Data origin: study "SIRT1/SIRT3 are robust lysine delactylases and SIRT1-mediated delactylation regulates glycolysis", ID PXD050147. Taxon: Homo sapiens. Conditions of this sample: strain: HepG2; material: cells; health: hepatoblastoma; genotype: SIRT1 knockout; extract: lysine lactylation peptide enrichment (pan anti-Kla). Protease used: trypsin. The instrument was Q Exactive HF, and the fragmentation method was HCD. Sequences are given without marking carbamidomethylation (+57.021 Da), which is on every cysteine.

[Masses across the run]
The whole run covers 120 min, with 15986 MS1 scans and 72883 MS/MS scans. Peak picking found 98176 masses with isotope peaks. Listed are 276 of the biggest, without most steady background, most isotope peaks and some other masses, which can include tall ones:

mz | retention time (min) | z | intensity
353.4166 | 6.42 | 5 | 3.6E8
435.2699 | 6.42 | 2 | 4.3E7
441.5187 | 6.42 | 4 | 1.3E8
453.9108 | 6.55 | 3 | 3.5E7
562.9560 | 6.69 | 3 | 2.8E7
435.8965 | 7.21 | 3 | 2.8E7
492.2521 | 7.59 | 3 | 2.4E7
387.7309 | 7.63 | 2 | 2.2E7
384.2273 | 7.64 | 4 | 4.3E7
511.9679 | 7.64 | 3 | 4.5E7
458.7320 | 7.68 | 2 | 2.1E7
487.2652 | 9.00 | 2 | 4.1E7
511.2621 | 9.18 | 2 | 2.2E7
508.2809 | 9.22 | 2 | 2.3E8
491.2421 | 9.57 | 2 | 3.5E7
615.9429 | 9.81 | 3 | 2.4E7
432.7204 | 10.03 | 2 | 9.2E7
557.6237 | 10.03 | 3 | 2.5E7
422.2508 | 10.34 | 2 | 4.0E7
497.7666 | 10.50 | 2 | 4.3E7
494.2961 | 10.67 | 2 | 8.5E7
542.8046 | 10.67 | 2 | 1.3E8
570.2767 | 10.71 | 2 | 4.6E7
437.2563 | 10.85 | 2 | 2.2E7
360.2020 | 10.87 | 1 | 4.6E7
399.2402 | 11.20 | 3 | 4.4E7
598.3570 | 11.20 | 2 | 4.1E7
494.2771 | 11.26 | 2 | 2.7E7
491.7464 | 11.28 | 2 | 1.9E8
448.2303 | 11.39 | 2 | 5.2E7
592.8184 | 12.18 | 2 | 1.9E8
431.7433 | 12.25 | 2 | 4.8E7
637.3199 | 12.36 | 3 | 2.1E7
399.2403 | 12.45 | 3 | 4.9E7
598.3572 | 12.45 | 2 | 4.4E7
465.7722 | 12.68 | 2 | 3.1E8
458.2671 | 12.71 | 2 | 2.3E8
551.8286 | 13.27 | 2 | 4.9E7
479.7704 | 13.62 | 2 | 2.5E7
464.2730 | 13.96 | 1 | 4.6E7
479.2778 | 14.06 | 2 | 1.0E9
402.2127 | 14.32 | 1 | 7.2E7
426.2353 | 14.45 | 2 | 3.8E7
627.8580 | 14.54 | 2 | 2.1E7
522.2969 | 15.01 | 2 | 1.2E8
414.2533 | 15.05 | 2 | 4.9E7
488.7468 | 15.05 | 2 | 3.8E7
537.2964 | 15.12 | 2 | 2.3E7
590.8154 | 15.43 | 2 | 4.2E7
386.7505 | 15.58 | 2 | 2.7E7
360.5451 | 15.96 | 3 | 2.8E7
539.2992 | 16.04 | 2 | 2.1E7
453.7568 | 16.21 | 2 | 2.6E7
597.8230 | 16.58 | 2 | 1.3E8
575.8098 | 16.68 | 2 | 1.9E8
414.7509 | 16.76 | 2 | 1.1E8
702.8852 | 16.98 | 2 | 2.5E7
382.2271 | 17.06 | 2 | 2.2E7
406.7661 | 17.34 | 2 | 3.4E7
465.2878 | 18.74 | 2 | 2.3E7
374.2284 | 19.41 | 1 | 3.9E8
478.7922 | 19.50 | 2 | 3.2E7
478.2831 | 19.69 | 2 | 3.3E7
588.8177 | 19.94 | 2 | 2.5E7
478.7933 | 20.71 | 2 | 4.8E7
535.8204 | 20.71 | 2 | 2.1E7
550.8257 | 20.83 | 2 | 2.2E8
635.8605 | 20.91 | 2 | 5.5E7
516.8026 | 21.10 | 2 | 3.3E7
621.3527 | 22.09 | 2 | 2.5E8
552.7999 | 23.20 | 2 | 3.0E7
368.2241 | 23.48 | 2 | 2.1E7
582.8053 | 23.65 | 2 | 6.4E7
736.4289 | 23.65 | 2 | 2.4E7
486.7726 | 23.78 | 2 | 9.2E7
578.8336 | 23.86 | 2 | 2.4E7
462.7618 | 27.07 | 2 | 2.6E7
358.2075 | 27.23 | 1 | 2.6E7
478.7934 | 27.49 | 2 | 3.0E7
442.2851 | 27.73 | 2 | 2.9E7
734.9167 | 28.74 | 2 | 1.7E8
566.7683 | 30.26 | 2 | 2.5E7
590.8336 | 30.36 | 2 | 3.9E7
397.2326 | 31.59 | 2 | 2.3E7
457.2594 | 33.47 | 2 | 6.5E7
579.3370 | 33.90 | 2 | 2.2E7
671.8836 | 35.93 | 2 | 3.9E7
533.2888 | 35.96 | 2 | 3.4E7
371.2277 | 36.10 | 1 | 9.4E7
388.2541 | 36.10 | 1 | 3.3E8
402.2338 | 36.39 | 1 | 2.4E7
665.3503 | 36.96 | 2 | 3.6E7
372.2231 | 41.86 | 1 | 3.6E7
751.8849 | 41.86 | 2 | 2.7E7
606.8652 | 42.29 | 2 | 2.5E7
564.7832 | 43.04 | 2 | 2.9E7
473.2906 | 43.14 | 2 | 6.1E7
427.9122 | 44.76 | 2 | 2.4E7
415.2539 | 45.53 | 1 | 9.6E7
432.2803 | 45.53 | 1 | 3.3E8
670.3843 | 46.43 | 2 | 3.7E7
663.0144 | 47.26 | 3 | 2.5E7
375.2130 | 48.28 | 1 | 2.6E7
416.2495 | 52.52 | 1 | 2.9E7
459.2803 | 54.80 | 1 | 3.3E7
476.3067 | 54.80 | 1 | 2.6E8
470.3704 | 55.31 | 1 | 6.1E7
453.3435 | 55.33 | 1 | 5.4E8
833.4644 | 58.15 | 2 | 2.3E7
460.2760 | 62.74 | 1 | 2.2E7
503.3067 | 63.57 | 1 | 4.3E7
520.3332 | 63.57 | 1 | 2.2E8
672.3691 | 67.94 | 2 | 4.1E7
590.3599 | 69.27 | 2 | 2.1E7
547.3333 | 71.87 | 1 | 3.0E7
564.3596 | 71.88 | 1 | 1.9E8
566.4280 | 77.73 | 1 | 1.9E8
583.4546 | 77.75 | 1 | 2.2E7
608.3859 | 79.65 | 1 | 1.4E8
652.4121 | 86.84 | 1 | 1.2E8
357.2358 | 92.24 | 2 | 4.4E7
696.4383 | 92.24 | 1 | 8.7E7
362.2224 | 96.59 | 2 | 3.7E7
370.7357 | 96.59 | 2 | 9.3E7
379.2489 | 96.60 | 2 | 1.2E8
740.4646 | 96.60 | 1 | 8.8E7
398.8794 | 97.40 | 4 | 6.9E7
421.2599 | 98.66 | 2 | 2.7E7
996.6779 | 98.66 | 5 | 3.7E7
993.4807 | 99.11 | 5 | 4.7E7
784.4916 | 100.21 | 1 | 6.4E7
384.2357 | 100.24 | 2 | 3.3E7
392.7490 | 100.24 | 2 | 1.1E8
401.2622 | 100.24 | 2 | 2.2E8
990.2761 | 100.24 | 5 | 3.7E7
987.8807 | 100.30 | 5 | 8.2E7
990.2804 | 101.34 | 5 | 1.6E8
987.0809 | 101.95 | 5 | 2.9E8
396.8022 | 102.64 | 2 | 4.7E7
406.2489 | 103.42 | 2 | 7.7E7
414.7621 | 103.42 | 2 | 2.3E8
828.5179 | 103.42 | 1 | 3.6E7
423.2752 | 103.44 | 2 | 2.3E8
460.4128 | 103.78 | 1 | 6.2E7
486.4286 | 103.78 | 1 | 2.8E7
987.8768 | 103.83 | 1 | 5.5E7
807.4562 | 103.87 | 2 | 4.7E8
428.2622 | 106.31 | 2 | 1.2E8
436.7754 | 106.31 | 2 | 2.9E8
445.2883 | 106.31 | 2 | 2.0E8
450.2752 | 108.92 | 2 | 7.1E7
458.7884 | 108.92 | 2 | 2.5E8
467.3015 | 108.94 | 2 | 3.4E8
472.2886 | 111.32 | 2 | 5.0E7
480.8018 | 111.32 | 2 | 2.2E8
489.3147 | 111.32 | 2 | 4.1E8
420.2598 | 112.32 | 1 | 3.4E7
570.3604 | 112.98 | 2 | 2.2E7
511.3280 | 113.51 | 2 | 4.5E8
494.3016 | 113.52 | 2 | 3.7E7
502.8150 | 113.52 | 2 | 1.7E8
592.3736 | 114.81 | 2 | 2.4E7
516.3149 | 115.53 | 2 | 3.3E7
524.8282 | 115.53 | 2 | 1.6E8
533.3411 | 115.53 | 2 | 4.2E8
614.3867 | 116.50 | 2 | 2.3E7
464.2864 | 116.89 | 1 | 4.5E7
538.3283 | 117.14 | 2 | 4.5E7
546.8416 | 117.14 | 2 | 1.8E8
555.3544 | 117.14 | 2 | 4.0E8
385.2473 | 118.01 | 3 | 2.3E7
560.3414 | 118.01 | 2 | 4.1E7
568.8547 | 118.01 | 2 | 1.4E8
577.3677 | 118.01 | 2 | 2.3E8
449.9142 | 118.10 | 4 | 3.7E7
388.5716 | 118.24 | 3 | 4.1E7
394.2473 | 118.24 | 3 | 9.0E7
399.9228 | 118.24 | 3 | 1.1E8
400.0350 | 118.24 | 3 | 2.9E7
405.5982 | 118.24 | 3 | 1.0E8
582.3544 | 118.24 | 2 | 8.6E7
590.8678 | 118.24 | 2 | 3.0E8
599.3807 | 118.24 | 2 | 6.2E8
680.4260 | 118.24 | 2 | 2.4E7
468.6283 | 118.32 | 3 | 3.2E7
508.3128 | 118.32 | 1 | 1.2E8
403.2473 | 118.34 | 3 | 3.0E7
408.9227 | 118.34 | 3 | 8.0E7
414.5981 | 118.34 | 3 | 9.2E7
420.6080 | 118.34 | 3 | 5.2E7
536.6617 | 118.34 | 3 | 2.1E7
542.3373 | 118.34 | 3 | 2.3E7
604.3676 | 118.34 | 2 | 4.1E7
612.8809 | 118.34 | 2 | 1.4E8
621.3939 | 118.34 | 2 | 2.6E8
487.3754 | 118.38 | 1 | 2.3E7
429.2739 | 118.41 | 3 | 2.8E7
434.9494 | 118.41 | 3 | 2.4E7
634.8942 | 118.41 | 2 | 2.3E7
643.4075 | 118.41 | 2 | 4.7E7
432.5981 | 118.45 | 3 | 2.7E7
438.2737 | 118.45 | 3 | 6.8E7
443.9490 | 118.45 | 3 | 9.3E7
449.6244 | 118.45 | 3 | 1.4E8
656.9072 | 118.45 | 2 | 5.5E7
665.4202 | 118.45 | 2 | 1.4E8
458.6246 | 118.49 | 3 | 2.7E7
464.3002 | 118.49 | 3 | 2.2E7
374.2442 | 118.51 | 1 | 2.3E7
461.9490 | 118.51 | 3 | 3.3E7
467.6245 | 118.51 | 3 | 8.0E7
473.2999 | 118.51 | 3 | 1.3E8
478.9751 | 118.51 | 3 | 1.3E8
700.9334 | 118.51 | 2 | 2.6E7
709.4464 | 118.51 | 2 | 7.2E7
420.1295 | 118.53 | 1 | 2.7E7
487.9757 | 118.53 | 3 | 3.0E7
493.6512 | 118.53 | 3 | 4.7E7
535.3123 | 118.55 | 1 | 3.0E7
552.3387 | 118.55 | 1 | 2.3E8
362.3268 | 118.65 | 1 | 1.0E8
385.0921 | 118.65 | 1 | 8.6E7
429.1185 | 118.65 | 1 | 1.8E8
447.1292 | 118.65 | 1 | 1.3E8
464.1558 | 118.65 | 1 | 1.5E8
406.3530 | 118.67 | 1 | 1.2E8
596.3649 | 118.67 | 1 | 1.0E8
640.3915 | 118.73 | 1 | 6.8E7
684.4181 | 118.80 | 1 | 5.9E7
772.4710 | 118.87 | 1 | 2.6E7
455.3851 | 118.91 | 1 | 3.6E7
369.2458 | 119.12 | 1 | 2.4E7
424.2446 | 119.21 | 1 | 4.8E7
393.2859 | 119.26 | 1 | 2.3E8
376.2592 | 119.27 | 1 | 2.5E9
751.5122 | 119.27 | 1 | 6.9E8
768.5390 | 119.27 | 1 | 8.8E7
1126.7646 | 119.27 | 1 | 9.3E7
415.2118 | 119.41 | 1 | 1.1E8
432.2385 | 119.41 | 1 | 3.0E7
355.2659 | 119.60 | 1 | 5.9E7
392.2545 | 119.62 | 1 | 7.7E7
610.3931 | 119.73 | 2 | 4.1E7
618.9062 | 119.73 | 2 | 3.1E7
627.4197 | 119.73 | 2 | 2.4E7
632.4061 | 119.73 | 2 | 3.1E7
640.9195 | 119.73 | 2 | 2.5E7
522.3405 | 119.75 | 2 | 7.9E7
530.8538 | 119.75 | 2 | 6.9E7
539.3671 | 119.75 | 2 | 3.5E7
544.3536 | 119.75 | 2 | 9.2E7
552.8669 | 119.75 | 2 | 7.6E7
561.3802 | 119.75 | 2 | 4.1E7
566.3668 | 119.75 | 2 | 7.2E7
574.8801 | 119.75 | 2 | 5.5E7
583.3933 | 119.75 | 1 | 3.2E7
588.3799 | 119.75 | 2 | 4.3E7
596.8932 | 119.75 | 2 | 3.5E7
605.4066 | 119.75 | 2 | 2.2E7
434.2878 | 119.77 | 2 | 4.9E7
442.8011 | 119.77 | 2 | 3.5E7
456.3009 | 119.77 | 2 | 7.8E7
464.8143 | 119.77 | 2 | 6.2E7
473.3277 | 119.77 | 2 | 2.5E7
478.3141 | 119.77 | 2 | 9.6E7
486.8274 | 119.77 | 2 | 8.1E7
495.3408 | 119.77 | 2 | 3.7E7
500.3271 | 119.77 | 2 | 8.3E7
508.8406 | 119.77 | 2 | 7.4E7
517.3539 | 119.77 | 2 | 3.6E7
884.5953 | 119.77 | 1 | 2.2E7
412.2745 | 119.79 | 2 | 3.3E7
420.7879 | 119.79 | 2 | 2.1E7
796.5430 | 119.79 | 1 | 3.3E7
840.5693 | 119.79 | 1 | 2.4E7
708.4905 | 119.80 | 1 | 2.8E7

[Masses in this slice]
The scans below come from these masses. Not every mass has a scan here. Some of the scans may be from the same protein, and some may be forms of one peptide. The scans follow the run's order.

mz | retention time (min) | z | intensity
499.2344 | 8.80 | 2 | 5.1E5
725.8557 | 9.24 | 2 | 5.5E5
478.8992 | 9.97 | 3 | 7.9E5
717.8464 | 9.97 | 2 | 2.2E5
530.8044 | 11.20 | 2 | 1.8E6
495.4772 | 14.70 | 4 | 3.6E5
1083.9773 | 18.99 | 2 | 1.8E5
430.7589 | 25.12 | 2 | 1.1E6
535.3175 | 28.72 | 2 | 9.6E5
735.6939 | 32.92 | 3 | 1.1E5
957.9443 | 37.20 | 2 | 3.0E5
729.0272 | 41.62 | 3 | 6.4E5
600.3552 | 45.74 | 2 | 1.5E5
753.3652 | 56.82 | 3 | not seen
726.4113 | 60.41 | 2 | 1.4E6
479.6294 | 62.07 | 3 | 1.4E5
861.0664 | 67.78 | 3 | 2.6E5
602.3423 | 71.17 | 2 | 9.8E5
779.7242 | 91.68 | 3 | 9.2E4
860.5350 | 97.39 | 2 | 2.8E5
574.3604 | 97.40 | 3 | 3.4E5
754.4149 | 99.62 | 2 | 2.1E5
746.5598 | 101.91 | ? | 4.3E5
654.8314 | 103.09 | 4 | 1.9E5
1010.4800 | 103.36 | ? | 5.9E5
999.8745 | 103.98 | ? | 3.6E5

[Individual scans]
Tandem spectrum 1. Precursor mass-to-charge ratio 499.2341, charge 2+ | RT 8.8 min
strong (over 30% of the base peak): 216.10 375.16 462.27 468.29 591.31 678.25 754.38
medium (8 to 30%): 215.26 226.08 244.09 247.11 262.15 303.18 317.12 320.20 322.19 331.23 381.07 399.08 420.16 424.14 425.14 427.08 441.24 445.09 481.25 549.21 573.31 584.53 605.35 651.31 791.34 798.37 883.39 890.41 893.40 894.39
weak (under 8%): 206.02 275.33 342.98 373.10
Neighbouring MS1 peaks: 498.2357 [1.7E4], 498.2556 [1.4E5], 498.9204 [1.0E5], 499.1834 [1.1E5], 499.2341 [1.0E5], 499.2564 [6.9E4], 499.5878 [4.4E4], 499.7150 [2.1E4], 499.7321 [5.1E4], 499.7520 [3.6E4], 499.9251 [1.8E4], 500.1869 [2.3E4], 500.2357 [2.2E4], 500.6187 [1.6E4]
Labelled peaks:
- y2 +SR, 262.15
- y3 +K[+72.0211], 462.27
- y4 +E, 591.31
- y5 +Y, 754.38
- b2 +NE, 244.09
- b2-H2O, 226.08
- a2, 216.10
Leading candidate: NEYEK[+72.0211]SR 90%

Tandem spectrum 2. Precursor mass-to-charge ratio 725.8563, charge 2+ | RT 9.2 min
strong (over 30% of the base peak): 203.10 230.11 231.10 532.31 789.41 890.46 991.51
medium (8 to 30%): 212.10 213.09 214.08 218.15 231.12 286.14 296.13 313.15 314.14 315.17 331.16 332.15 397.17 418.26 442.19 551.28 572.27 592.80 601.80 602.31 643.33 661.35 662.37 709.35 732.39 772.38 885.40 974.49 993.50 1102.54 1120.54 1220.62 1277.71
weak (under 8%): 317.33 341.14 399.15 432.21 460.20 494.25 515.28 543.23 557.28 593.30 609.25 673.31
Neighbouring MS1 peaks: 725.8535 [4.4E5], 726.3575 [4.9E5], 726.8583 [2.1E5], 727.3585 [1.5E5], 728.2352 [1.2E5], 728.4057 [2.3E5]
Labelled peaks:
- y2 +AK, 218.15
- y3 +K[+72.0211], 418.26
- y4 +N, 532.31
- y5 +E, 661.35
- y6 +A, 732.39
- y7 +G, 789.41
- y8 +T, 890.46
- y9 +T, 991.51
- y11 +TQ, 1220.62
- b2 +TE, 231.10
- b3 +T, 332.15
- b4 +Q, 460.20
- y4-NH3, 515.28
- y5-H2O, 643.33
- y7-NH3, 772.38
- y10-NH3, 1102.54
- y10-H2O^2, 551.28
- y11-H2O^2, 601.80
- b2-H2O, 213.09
- b3-H2O, 314.14
- b4-H2O, 442.19
- a2, 203.10
- int. TQ-H2O, 212.10
- int. TQ, 230.11
- int. TQT-H2O, 313.15
- int. TQT, 331.16
- y11-H2O^2 isotope, 602.31
Leading candidate: TETQTTGAENK[+72.0211]AK 75% or something unlisted 25%

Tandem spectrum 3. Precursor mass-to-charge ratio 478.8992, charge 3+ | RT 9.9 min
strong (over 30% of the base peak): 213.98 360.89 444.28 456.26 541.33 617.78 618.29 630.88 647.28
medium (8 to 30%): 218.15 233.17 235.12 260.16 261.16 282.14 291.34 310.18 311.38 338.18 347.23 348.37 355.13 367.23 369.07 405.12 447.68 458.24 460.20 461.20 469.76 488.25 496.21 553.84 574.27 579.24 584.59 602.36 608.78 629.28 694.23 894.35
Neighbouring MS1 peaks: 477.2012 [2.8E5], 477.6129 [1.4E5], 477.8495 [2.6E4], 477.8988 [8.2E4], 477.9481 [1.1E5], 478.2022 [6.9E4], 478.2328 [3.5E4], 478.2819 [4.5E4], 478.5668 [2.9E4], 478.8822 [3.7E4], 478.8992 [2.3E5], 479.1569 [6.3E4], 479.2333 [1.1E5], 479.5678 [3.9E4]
Labelled peaks:
- y3 +SIK, 347.23
- y4 +P, 444.28
- y5 +P, 541.33
- y8^2 +HCH, 488.25
- y10^2 +GD, 574.27
- y11^2 +S, 617.78
- b4, 460.20
- b7 +HCH, 894.35
- b7^2, 447.68
- b8^2 +P, 496.21
- y11-H2O^2, 608.78
- b10-H2O^2, 579.24
- a2, 260.16
- int. PPS, 282.14
Leading candidate: K[+72.0211]SGDHCHPPSIK 75% or something unlisted 25%

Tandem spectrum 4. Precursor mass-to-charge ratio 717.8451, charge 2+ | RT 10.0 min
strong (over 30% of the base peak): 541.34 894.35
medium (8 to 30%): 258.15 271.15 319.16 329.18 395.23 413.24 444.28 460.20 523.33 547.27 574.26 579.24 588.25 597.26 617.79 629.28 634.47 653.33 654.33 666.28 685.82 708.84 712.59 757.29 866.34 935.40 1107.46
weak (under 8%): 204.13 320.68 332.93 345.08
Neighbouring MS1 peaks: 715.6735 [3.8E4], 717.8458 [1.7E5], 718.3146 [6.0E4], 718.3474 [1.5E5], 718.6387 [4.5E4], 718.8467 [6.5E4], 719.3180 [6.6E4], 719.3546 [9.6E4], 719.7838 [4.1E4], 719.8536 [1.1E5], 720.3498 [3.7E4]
Labelled peaks:
- y4, 444.28
- y5 +P, 541.34
- y10^2, 574.26
- y11^2 +S, 617.79
- b4, 460.20
- b5 +H, 597.26
- b6 +C, 757.29
- b7 +H, 894.35
- b10^2 +PPS, 588.25
- y5-H2O, 523.33
- b10-H2O^2, 579.24
- prec-H2O^2, 708.84
- int. PPSI, 395.23
Leading candidate: K[+72.0211]SGDHCHPPSIK 75% or something unlisted 25%

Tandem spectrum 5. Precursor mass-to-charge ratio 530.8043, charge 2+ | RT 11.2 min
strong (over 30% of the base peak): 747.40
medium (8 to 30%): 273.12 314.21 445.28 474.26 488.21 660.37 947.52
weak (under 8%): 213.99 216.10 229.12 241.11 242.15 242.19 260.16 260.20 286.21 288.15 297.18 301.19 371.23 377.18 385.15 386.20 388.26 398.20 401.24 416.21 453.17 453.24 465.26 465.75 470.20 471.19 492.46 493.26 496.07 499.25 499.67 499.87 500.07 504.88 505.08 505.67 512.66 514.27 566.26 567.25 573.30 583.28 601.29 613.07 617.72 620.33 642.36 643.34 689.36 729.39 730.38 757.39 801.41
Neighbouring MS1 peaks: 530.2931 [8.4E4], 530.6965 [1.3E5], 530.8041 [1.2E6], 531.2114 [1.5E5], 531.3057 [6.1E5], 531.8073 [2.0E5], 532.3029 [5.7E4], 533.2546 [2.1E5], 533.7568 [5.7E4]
Labelled peaks:
- y2 +IK, 260.20
- y3 +Q, 388.26
- y4 +G, 445.28
- y6 +QS, 660.37
- y7 +S, 747.40
- y8 +K[+72.0211], 947.52
- y8^2, 474.26
- b2 +LK[+72.0211], 314.21
- b3 +S, 401.24
- b7, 801.41
- y2-H2O, 242.19
- y3-NH3, 371.23
- y6-H2O, 642.36
- y6-NH3, 643.34
- y7-H2O, 729.39
- y7-NH3, 730.38
- y8-H2O^2, 465.26
- y8-NH3^2, 465.75
- b2-NH3, 297.18
- a2, 286.21
- int. SQ, 216.10
- int. QI, 242.15
- int. QSG, 273.12
- int. K[+72.0211]S, 288.15
- int. SGQI, 386.20
Leading candidate: LK[+72.0211]SQSGQIK 75% or something unlisted 25%

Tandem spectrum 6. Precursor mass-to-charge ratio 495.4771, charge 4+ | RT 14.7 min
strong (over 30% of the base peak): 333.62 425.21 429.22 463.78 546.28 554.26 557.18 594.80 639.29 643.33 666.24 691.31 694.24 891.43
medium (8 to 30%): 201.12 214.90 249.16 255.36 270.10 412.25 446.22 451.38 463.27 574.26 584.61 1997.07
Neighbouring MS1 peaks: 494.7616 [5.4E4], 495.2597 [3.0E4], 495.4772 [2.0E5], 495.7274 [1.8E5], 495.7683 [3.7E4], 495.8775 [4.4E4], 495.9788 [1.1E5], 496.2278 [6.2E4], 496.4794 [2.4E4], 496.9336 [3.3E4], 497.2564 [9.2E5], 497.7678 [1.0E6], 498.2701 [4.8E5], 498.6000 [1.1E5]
Labelled peaks:
- y3 +SYR, 425.21
- y4 +E, 554.26
- y5 +H, 691.31
- y6 +K[+72.0211], 891.43
- y6^2, 446.22
- y8^2 +SI, 546.28
- y9^2 +P, 594.80
- y10^2 +P, 643.33
- y10^3, 429.22
- b5, 557.18
- b6 +H, 694.24
- a6, 666.24
- int. SI, 201.12
Leading candidate: SGDHCHPPSIK[+72.0211]HESYR 75% or something unlisted 25%

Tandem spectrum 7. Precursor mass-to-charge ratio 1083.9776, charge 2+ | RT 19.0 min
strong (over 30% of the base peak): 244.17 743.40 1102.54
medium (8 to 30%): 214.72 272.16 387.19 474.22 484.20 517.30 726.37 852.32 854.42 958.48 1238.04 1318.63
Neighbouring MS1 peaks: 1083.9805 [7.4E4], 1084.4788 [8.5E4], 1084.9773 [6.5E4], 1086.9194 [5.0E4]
Labelled peaks:
- y4, 517.30
- y6 +PE, 743.40
- y8 +SQ, 958.48
- y10 +GS, 1102.54
- b2 +K[+72.0211]A, 272.16
- b3 +D, 387.19
- b4 +S, 474.22
- y6-NH3, 726.37
- y7-NH3, 854.42
- a2, 244.17
Leading candidate: K[+72.0211]ADSCTNSEGSSQPEEQLK 40% or something unlisted 60%

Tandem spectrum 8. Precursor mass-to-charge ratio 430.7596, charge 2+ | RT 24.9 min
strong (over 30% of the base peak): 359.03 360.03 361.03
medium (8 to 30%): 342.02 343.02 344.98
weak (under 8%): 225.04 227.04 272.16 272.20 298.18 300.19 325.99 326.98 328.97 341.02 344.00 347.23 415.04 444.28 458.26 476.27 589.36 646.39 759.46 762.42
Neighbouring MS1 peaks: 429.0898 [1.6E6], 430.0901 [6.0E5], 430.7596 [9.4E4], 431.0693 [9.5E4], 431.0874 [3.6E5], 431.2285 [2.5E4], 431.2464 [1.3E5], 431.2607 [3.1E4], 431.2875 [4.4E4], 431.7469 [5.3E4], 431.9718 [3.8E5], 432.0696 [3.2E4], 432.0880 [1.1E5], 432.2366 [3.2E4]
Labelled peaks:
- y2 +K[+72.0211]K, 347.23
- y3 +E, 476.27
- y4 +I, 589.36
- y6 +GL, 759.46
- b3 +TGL, 272.16
- y3-H2O, 458.26
Leading candidate: TGLIEK[+72.0211]K 35% or something unlisted 65%

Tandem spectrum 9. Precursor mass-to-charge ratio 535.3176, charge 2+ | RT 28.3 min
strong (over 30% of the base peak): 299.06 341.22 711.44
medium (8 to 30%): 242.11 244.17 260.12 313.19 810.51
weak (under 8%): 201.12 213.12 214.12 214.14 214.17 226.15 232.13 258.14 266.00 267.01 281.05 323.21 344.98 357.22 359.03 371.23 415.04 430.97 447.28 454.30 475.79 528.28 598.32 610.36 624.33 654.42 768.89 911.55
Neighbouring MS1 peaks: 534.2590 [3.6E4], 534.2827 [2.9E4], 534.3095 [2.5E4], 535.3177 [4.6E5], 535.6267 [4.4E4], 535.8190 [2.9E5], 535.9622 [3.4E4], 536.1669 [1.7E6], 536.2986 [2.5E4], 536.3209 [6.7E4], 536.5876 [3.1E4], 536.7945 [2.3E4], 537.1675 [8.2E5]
Labelled peaks:
- y2 +PK, 244.17
- y3 +P, 341.22
- y4 +L, 454.30
- y5 +K[+72.0211], 654.42
- y6 +G, 711.44
- y7 +V, 810.51
- y8 +T, 911.55
- b3 +TGT, 260.12
- y2-H2O, 226.15
- y3-H2O, 323.21
- y8-H2O^2, 447.28
- y9-H2O^2, 475.79
- b3-H2O, 242.11
- b6-H2O, 598.32
- a3, 232.13
- int. TV, 201.12
- int. GK[+72.0211], 258.14
- int. VGK[+72.0211], 357.22
- int. GK[+72.0211]L, 371.23
Leading candidate: TGTVGK[+72.0211]LPPK 75% or something unlisted 25%

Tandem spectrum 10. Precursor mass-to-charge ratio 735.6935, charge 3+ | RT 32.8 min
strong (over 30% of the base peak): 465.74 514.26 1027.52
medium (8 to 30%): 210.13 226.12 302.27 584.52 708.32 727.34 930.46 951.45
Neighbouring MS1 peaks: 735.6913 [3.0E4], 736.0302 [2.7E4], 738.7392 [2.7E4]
Labelled peaks:
- y10, 930.46
- y10^2, 465.74
- y11 +P, 1027.52
- y11^2, 514.26
- b9, 951.45
- b7-H2O, 708.32
- int. PQ, 226.12
Leading candidate: ETSHASLPQPEPPGGGGSK[+72.0211]GNK with an M+1 precursor 35% or ETSHASLPQPEPPGGGGSKGNK[+72.0211] with an M+1 precursor 5% or something unlisted 60%
The fragments leave the site open.

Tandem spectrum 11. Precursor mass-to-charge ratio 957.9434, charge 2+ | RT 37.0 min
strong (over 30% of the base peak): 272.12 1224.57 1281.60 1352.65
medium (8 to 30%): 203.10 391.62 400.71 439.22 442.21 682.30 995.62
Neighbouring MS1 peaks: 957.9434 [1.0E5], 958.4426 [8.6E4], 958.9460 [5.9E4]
Labelled peaks:
- y3 +YEK, 439.22
- y5 +NE, 682.30
- y10, 1224.57
- y11 +G, 1281.60
- y12 +A, 1352.65
- b2 +TT, 203.10
- b3-H2O, 272.12
Leading candidate: TTSLCAGPSASK[+72.0211]NEYEK 40% or something unlisted 60%

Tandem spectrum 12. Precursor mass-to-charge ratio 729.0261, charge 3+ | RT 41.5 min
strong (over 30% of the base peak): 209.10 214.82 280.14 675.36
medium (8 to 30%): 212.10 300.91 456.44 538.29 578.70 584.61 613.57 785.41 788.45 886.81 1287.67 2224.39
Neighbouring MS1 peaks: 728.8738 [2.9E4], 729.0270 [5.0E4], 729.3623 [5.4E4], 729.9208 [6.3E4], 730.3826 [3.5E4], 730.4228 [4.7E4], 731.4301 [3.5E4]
Labelled peaks:
- y3 +YK[+72.0211]R, 538.29
- y4 +H, 675.36
- y5 +L, 788.45
- y10, 1287.67
- y13^2 +PNA, 785.41
- b2 +AH, 209.10
- b3 +A, 280.14
- int. PN, 212.10
Leading candidate: AHAYGDPNAGLNSQLHYK[+72.0211]R with an M+1 precursor 40% or something unlisted 60%

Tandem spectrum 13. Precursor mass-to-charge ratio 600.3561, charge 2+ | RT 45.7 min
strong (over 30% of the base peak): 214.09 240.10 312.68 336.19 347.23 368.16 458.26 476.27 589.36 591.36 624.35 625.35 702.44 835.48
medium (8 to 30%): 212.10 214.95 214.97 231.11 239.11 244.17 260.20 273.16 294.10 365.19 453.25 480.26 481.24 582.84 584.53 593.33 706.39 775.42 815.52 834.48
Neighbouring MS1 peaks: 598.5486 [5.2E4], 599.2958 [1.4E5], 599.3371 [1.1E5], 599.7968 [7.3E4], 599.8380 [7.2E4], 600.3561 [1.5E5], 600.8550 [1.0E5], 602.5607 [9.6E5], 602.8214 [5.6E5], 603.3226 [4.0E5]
Labelled peaks:
- y2 +K[+72.0211]K, 347.23
- y3 +E, 476.27
- y4 +L, 589.36
- y5 +L, 702.44
- y6 +I, 815.52
- y3-H2O, 458.26
- b2-H2O, 239.11
- b2-NH3, 240.10
- b3-NH3, 368.16
- b4-H2O, 480.26
- b4-NH3, 481.24
Leading candidate: QQQILLEK[+72.0211]K 65% or QQQILLEKK[+72.0211] 10% or something unlisted 25%
The fragments leave the site open.

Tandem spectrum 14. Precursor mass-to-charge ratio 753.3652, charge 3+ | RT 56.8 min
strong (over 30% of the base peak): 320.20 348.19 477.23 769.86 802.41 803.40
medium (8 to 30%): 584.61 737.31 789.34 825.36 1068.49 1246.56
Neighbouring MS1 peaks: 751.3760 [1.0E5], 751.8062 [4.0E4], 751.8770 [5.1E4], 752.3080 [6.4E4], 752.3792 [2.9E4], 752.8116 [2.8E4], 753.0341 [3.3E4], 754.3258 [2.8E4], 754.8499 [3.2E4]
Labelled peaks:
- y8, 802.41
- y10 +HE, 1068.49
- y15^2, 769.86
- b2 +K[+72.0211]F, 348.19
- b3 +E, 477.23
- b15-NH3^2, 825.36
- a2, 320.20
Leading candidate: K[+72.0211]FEIEPQSSAHEPGGSLSER with an M+1 precursor 40% or something unlisted 60%

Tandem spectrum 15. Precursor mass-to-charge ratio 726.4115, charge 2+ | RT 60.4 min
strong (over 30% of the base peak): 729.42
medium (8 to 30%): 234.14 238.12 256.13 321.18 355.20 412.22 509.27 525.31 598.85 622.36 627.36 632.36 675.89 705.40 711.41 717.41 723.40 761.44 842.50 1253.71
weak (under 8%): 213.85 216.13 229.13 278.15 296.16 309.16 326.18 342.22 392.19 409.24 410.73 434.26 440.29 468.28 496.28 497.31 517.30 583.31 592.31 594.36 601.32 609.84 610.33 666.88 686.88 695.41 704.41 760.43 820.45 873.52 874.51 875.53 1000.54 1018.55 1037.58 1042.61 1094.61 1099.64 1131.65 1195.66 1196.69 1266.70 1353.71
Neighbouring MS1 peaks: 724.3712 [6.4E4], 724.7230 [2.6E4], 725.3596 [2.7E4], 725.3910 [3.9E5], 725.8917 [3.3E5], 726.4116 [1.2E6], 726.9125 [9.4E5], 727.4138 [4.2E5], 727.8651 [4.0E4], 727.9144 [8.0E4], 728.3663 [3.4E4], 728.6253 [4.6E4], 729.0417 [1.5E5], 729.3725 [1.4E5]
Labelled peaks:
- y2 +SK, 234.14
- y3 +S, 321.18
- y4 +L, 434.26
- y6 +PT, 632.36
- y7 +P, 729.42
- y8 +L, 842.50
- y9 +K[+72.0211], 1042.61
- y10 +G, 1099.64
- y11 +P, 1196.69
- y11^2, 598.85
- y12 +G, 1253.71
- y12^2, 627.36
- y13^2 +P, 675.89
- b3 +TPG, 256.13
- b6 +PGK[+72.0211], 610.33
- b7 +L, 723.40
- b8 +P, 820.45
- b8^2, 410.73
- b10 +PT, 1018.55
- b11 +L, 1131.65
- b12^2 +S, 609.84
- y2-H2O, 216.13
- y5-H2O, 517.30
- y7-H2O, 711.41
- y13-H2O^2, 666.88
- b3-H2O, 238.12
- b5-H2O, 392.19
- b6-H2O, 592.31
- b7-H2O, 705.40
- a7, 695.41
- prec-H2O^2, 717.41
- int. PPT-H2O, 278.15
- int. PPT, 296.16
- int. PGPG, 309.16
- int. PGK[+72.0211], 355.20
- int. LPPT, 409.24
- int. GPGK[+72.0211], 412.22
- int. PGK[+72.0211]L, 468.28
- int. PPTLS, 496.28
- int. PGPGK[+72.0211], 509.27
- int. PPTLSS, 583.31
- int. PGPGK[+72.0211]L, 622.36
Leading candidate: TPGPGK[+72.0211]LPPTLSSK 75% or something unlisted 25%

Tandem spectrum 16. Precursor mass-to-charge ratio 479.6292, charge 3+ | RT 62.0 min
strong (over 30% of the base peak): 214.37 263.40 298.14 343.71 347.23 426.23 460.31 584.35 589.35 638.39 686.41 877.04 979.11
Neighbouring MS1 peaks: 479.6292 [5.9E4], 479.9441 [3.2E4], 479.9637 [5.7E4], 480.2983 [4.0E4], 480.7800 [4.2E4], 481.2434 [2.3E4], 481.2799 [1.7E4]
Labelled peaks:
- y2 +K[+72.0211]K, 347.23
- y3 +L, 460.31
- y4 +E, 589.35
- y5 +P, 686.41
- y5^2, 343.71
- b6, 638.39
- int. PAE, 298.14
- int. KPAE, 426.23
Leading candidate: IVKPAEIPELK[+72.0211]K 35% or something unlisted 65%

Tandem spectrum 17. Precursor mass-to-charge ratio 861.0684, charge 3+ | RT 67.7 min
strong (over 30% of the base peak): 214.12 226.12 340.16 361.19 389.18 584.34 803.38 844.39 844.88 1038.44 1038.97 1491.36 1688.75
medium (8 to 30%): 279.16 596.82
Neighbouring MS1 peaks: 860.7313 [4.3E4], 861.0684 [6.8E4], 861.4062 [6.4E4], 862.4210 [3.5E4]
Labelled peaks:
- y3 +GER, 361.19
- y7, 803.38
- y15^2, 844.39
- b2 +NV, 214.12
- b4-H2O, 340.16
- int. PQY, 389.18
Leading candidate: NVSGFPQYPTGQEK[+72.0211]GDFTGHGER with an M+1 precursor 30% or NVSGFPQYPTGQ[+0.9840]EK[+72.0211]GDFTGHGER 10% or something unlisted 60%
Either deamidation, or the instrument picked a heavier isotope.

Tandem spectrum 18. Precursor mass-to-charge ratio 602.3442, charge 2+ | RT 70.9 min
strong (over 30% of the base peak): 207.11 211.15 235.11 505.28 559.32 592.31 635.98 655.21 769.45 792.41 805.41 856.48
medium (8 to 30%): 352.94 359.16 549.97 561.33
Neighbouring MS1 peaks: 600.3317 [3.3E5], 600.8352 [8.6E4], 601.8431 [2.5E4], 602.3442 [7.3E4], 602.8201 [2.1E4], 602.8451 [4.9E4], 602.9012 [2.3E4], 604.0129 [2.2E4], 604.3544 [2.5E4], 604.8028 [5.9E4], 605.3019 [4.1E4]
Labelled peaks:
- y4, 559.32
- y6 +PI, 769.45
- y7 +S, 856.48
- b2 +SF, 235.11
- a2, 207.11
- int. PI, 211.15
Leading candidate: SFISPIPSK[+72.0211]R 40% or something unlisted 60%

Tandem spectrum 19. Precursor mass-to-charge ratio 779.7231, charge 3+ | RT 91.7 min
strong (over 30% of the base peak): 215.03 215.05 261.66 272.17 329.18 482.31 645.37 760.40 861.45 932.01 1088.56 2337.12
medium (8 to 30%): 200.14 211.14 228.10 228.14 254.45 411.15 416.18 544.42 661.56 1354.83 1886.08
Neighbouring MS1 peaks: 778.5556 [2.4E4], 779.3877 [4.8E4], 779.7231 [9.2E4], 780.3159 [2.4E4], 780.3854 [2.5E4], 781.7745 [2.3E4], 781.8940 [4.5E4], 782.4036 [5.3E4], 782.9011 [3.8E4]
Labelled peaks:
- y2 +PR, 272.17
- y4 +PI, 482.31
- y5 +Y, 645.37
- y6 +D, 760.40
- y7 +T, 861.45
- y9 +NL, 1088.56
- b5-H2O, 416.18
- int. IN-CO, 200.14
- int. PI, 211.14
- int. IN, 228.14
- int. K[+72.0211]Q, 329.18
Leading candidate: SSSTAPEM[+15.9949]K[+72.0211]QINLTDYPIPR with an M+1 precursor 40% or something unlisted 60%

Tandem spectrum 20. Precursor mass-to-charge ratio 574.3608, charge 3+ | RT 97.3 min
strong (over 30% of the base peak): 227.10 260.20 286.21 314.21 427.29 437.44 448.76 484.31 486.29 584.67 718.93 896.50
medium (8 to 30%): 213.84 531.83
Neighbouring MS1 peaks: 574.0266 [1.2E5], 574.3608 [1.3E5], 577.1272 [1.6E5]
Labelled peaks:
- y2 +LK, 260.20
- y4 +PE, 486.29
- y8, 896.50
- y8^2, 448.76
- y12^2, 718.93
- b4, 484.31
- int. PE, 227.10
- int. IK[+72.0211]-CO, 286.21
- int. IK[+72.0211], 314.21
- int. LIK[+72.0211], 427.29
Leading candidate: GLIK[+72.0211]IVKPAEIPELK with an M+1 precursor 35% or something unlisted 65%

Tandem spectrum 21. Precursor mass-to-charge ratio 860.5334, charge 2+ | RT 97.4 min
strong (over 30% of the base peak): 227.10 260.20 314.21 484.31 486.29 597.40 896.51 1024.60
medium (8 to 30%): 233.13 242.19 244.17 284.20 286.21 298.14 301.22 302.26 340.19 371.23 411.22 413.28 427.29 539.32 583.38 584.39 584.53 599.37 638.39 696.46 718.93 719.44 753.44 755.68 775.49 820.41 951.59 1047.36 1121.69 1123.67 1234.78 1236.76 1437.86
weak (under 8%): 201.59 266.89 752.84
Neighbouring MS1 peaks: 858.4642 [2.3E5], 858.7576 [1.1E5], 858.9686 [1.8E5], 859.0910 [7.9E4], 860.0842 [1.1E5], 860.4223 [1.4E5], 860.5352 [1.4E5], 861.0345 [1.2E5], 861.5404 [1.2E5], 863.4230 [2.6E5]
Labelled peaks:
- y2 +LK, 260.20
- y4 +PE, 486.29
- y5 +I, 599.37
- y8 +PAE, 896.51
- y9 +K, 1024.60
- y10 +V, 1123.67
- y11 +I, 1236.76
- y12^2 +K[+72.0211], 718.93
- y13^2 +I, 775.49
- b3 +GLI, 284.20
- b4 +K[+72.0211], 484.31
- b5 +I, 597.40
- b6 +V, 696.46
- b10, 1121.69
- b11 +I, 1234.78
- y2-H2O, 242.19
- y3-H2O, 371.23
- int. PE, 227.10
- int. IK[+72.0211]-CO, 286.21
- int. PAE, 298.14
- int. IK[+72.0211], 314.21
- int. EIP, 340.19
- int. PAEI, 411.22
- int. K[+72.0211]IV, 413.28
- int. LIK[+72.0211], 427.29
Leading candidate: GLIK[+72.0211]IVKPAEIPELK 75% or something unlisted 25%

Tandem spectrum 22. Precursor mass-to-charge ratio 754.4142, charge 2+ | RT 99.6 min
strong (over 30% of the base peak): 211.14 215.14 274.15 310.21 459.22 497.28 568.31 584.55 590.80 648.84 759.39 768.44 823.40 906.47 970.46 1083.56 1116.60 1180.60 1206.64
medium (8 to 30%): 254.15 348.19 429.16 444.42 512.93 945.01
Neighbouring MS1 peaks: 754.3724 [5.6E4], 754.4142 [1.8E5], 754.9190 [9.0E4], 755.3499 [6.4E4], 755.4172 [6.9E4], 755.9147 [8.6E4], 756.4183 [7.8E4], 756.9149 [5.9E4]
Labelled peaks:
- y4, 348.19
- y8, 823.40
- y9 +F, 970.46
- y10 +L, 1083.56
- y11 +P, 1180.60
- y11^2, 590.80
- b2 +LT, 215.14
- y9-CH4SO, 906.47
- b3-H2O, 310.21
- int. LP, 211.14
Leading candidate: LTLPLFGAM[+15.9949]K[+72.0211]GGSK 40% or something unlisted 60%

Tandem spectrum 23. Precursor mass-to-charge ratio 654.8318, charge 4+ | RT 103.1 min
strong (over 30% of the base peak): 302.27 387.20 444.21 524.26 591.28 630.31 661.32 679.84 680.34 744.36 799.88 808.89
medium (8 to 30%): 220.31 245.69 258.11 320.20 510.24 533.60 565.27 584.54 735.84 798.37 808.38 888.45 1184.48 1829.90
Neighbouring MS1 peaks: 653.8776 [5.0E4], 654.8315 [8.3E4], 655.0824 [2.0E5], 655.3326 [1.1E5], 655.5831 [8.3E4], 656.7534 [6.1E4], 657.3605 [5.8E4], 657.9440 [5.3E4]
Labelled peaks:
- y3 +PDR, 387.20
- y4 +H, 524.26
- y5 +H, 661.32
- y6 +H, 798.37
- y10^2, 630.31
- y11^2 +V, 679.84
- y12^2 +E, 744.36
- y13^2 +Q, 808.38
- b3 +NEK[+72.0211], 444.21
- b4 +F, 591.28
- b7 +PSL, 888.45
- y12-NH3^2, 735.84
- y13-NH3^2, 799.88
- int. QE, 258.11
- y11^2 isotope, 680.34
Leading candidate: NEK[+72.0211]FPSLLQEVLQGYHHHPDR 70% or something unlisted 30%

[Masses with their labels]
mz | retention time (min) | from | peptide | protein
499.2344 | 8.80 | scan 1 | NEYEK[+72.0211]SR | SLC4A1AP
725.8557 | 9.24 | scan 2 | TETQTTGAENK[+72.0211]AK (uncertain) | SLC4A1AP, if the peptide is right
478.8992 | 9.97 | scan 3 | K[+72.0211]SGDHCHPPSIK (uncertain) | TCF20, if the peptide is right
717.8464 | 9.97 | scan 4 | K[+72.0211]SGDHCHPPSIK (uncertain) | TCF20, if the peptide is right
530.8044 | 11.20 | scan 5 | LK[+72.0211]SQSGQIK (uncertain) | TCF20, if the peptide is right
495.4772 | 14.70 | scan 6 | SGDHCHPPSIK[+72.0211]HESYR (uncertain) | TCF20, if the peptide is right
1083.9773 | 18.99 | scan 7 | K[+72.0211]ADSCTNSEGSSQPEEQLK (only a guess) | TCF20, if the peptide is right
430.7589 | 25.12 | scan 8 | TGLIEK[+72.0211]K (only a guess) | SLC4A1AP, if the peptide is right
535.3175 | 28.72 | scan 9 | TGTVGK[+72.0211]LPPK (uncertain) | SLC4A1AP, if the peptide is right
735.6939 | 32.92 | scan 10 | ETSHASLPQPEPPGGGGSK[+72.0211]GNK with an M+1 precursor (only a guess) | TCF20, if the peptide is right
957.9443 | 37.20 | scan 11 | TTSLCAGPSASK[+72.0211]NEYEK (only a guess) | SLC4A1AP, if the peptide is right
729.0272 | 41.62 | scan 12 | AHAYGDPNAGLNSQLHYK[+72.0211]R with an M+1 precursor (only a guess) | TCF20, if the peptide is right
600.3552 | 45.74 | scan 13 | QQQILLEK[+72.0211]K (uncertain) | SLC4A1AP, if the peptide is right
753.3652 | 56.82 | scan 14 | K[+72.0211]FEIEPQSSAHEPGGSLSER with an M+1 precursor (only a guess) | TCF20, if the peptide is right
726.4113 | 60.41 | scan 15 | TPGPGK[+72.0211]LPPTLSSK (uncertain) | SLC4A1AP, if the peptide is right
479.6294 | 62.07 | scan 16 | IVKPAEIPELK[+72.0211]K (only a guess) | SLC4A1AP, if the peptide is right
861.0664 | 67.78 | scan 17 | NVSGFPQYPTGQEK[+72.0211]GDFTGHGER with an M+1 precursor (only a guess) | TCF20, if the peptide is right
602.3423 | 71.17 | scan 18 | SFISPIPSK[+72.0211]R (only a guess) | TCF20, if the peptide is right
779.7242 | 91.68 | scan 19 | SSSTAPEM[+15.9949]K[+72.0211]QINLTDYPIPR with an M+1 precursor (only a guess) | TCF20, if the peptide is right
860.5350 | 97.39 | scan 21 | GLIK[+72.0211]IVKPAEIPELK (uncertain) | SLC4A1AP, if the peptide is right
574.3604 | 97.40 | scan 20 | GLIK[+72.0211]IVKPAEIPELK with an M+1 precursor (only a guess) | SLC4A1AP, if the peptide is right
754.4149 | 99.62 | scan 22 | LTLPLFGAM[+15.9949]K[+72.0211]GGSK (only a guess) | SLC4A1AP, if the peptide is right
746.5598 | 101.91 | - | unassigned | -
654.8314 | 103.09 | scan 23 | NEK[+72.0211]FPSLLQEVLQGYHHHPDR (uncertain) | TCF20, if the peptide is right
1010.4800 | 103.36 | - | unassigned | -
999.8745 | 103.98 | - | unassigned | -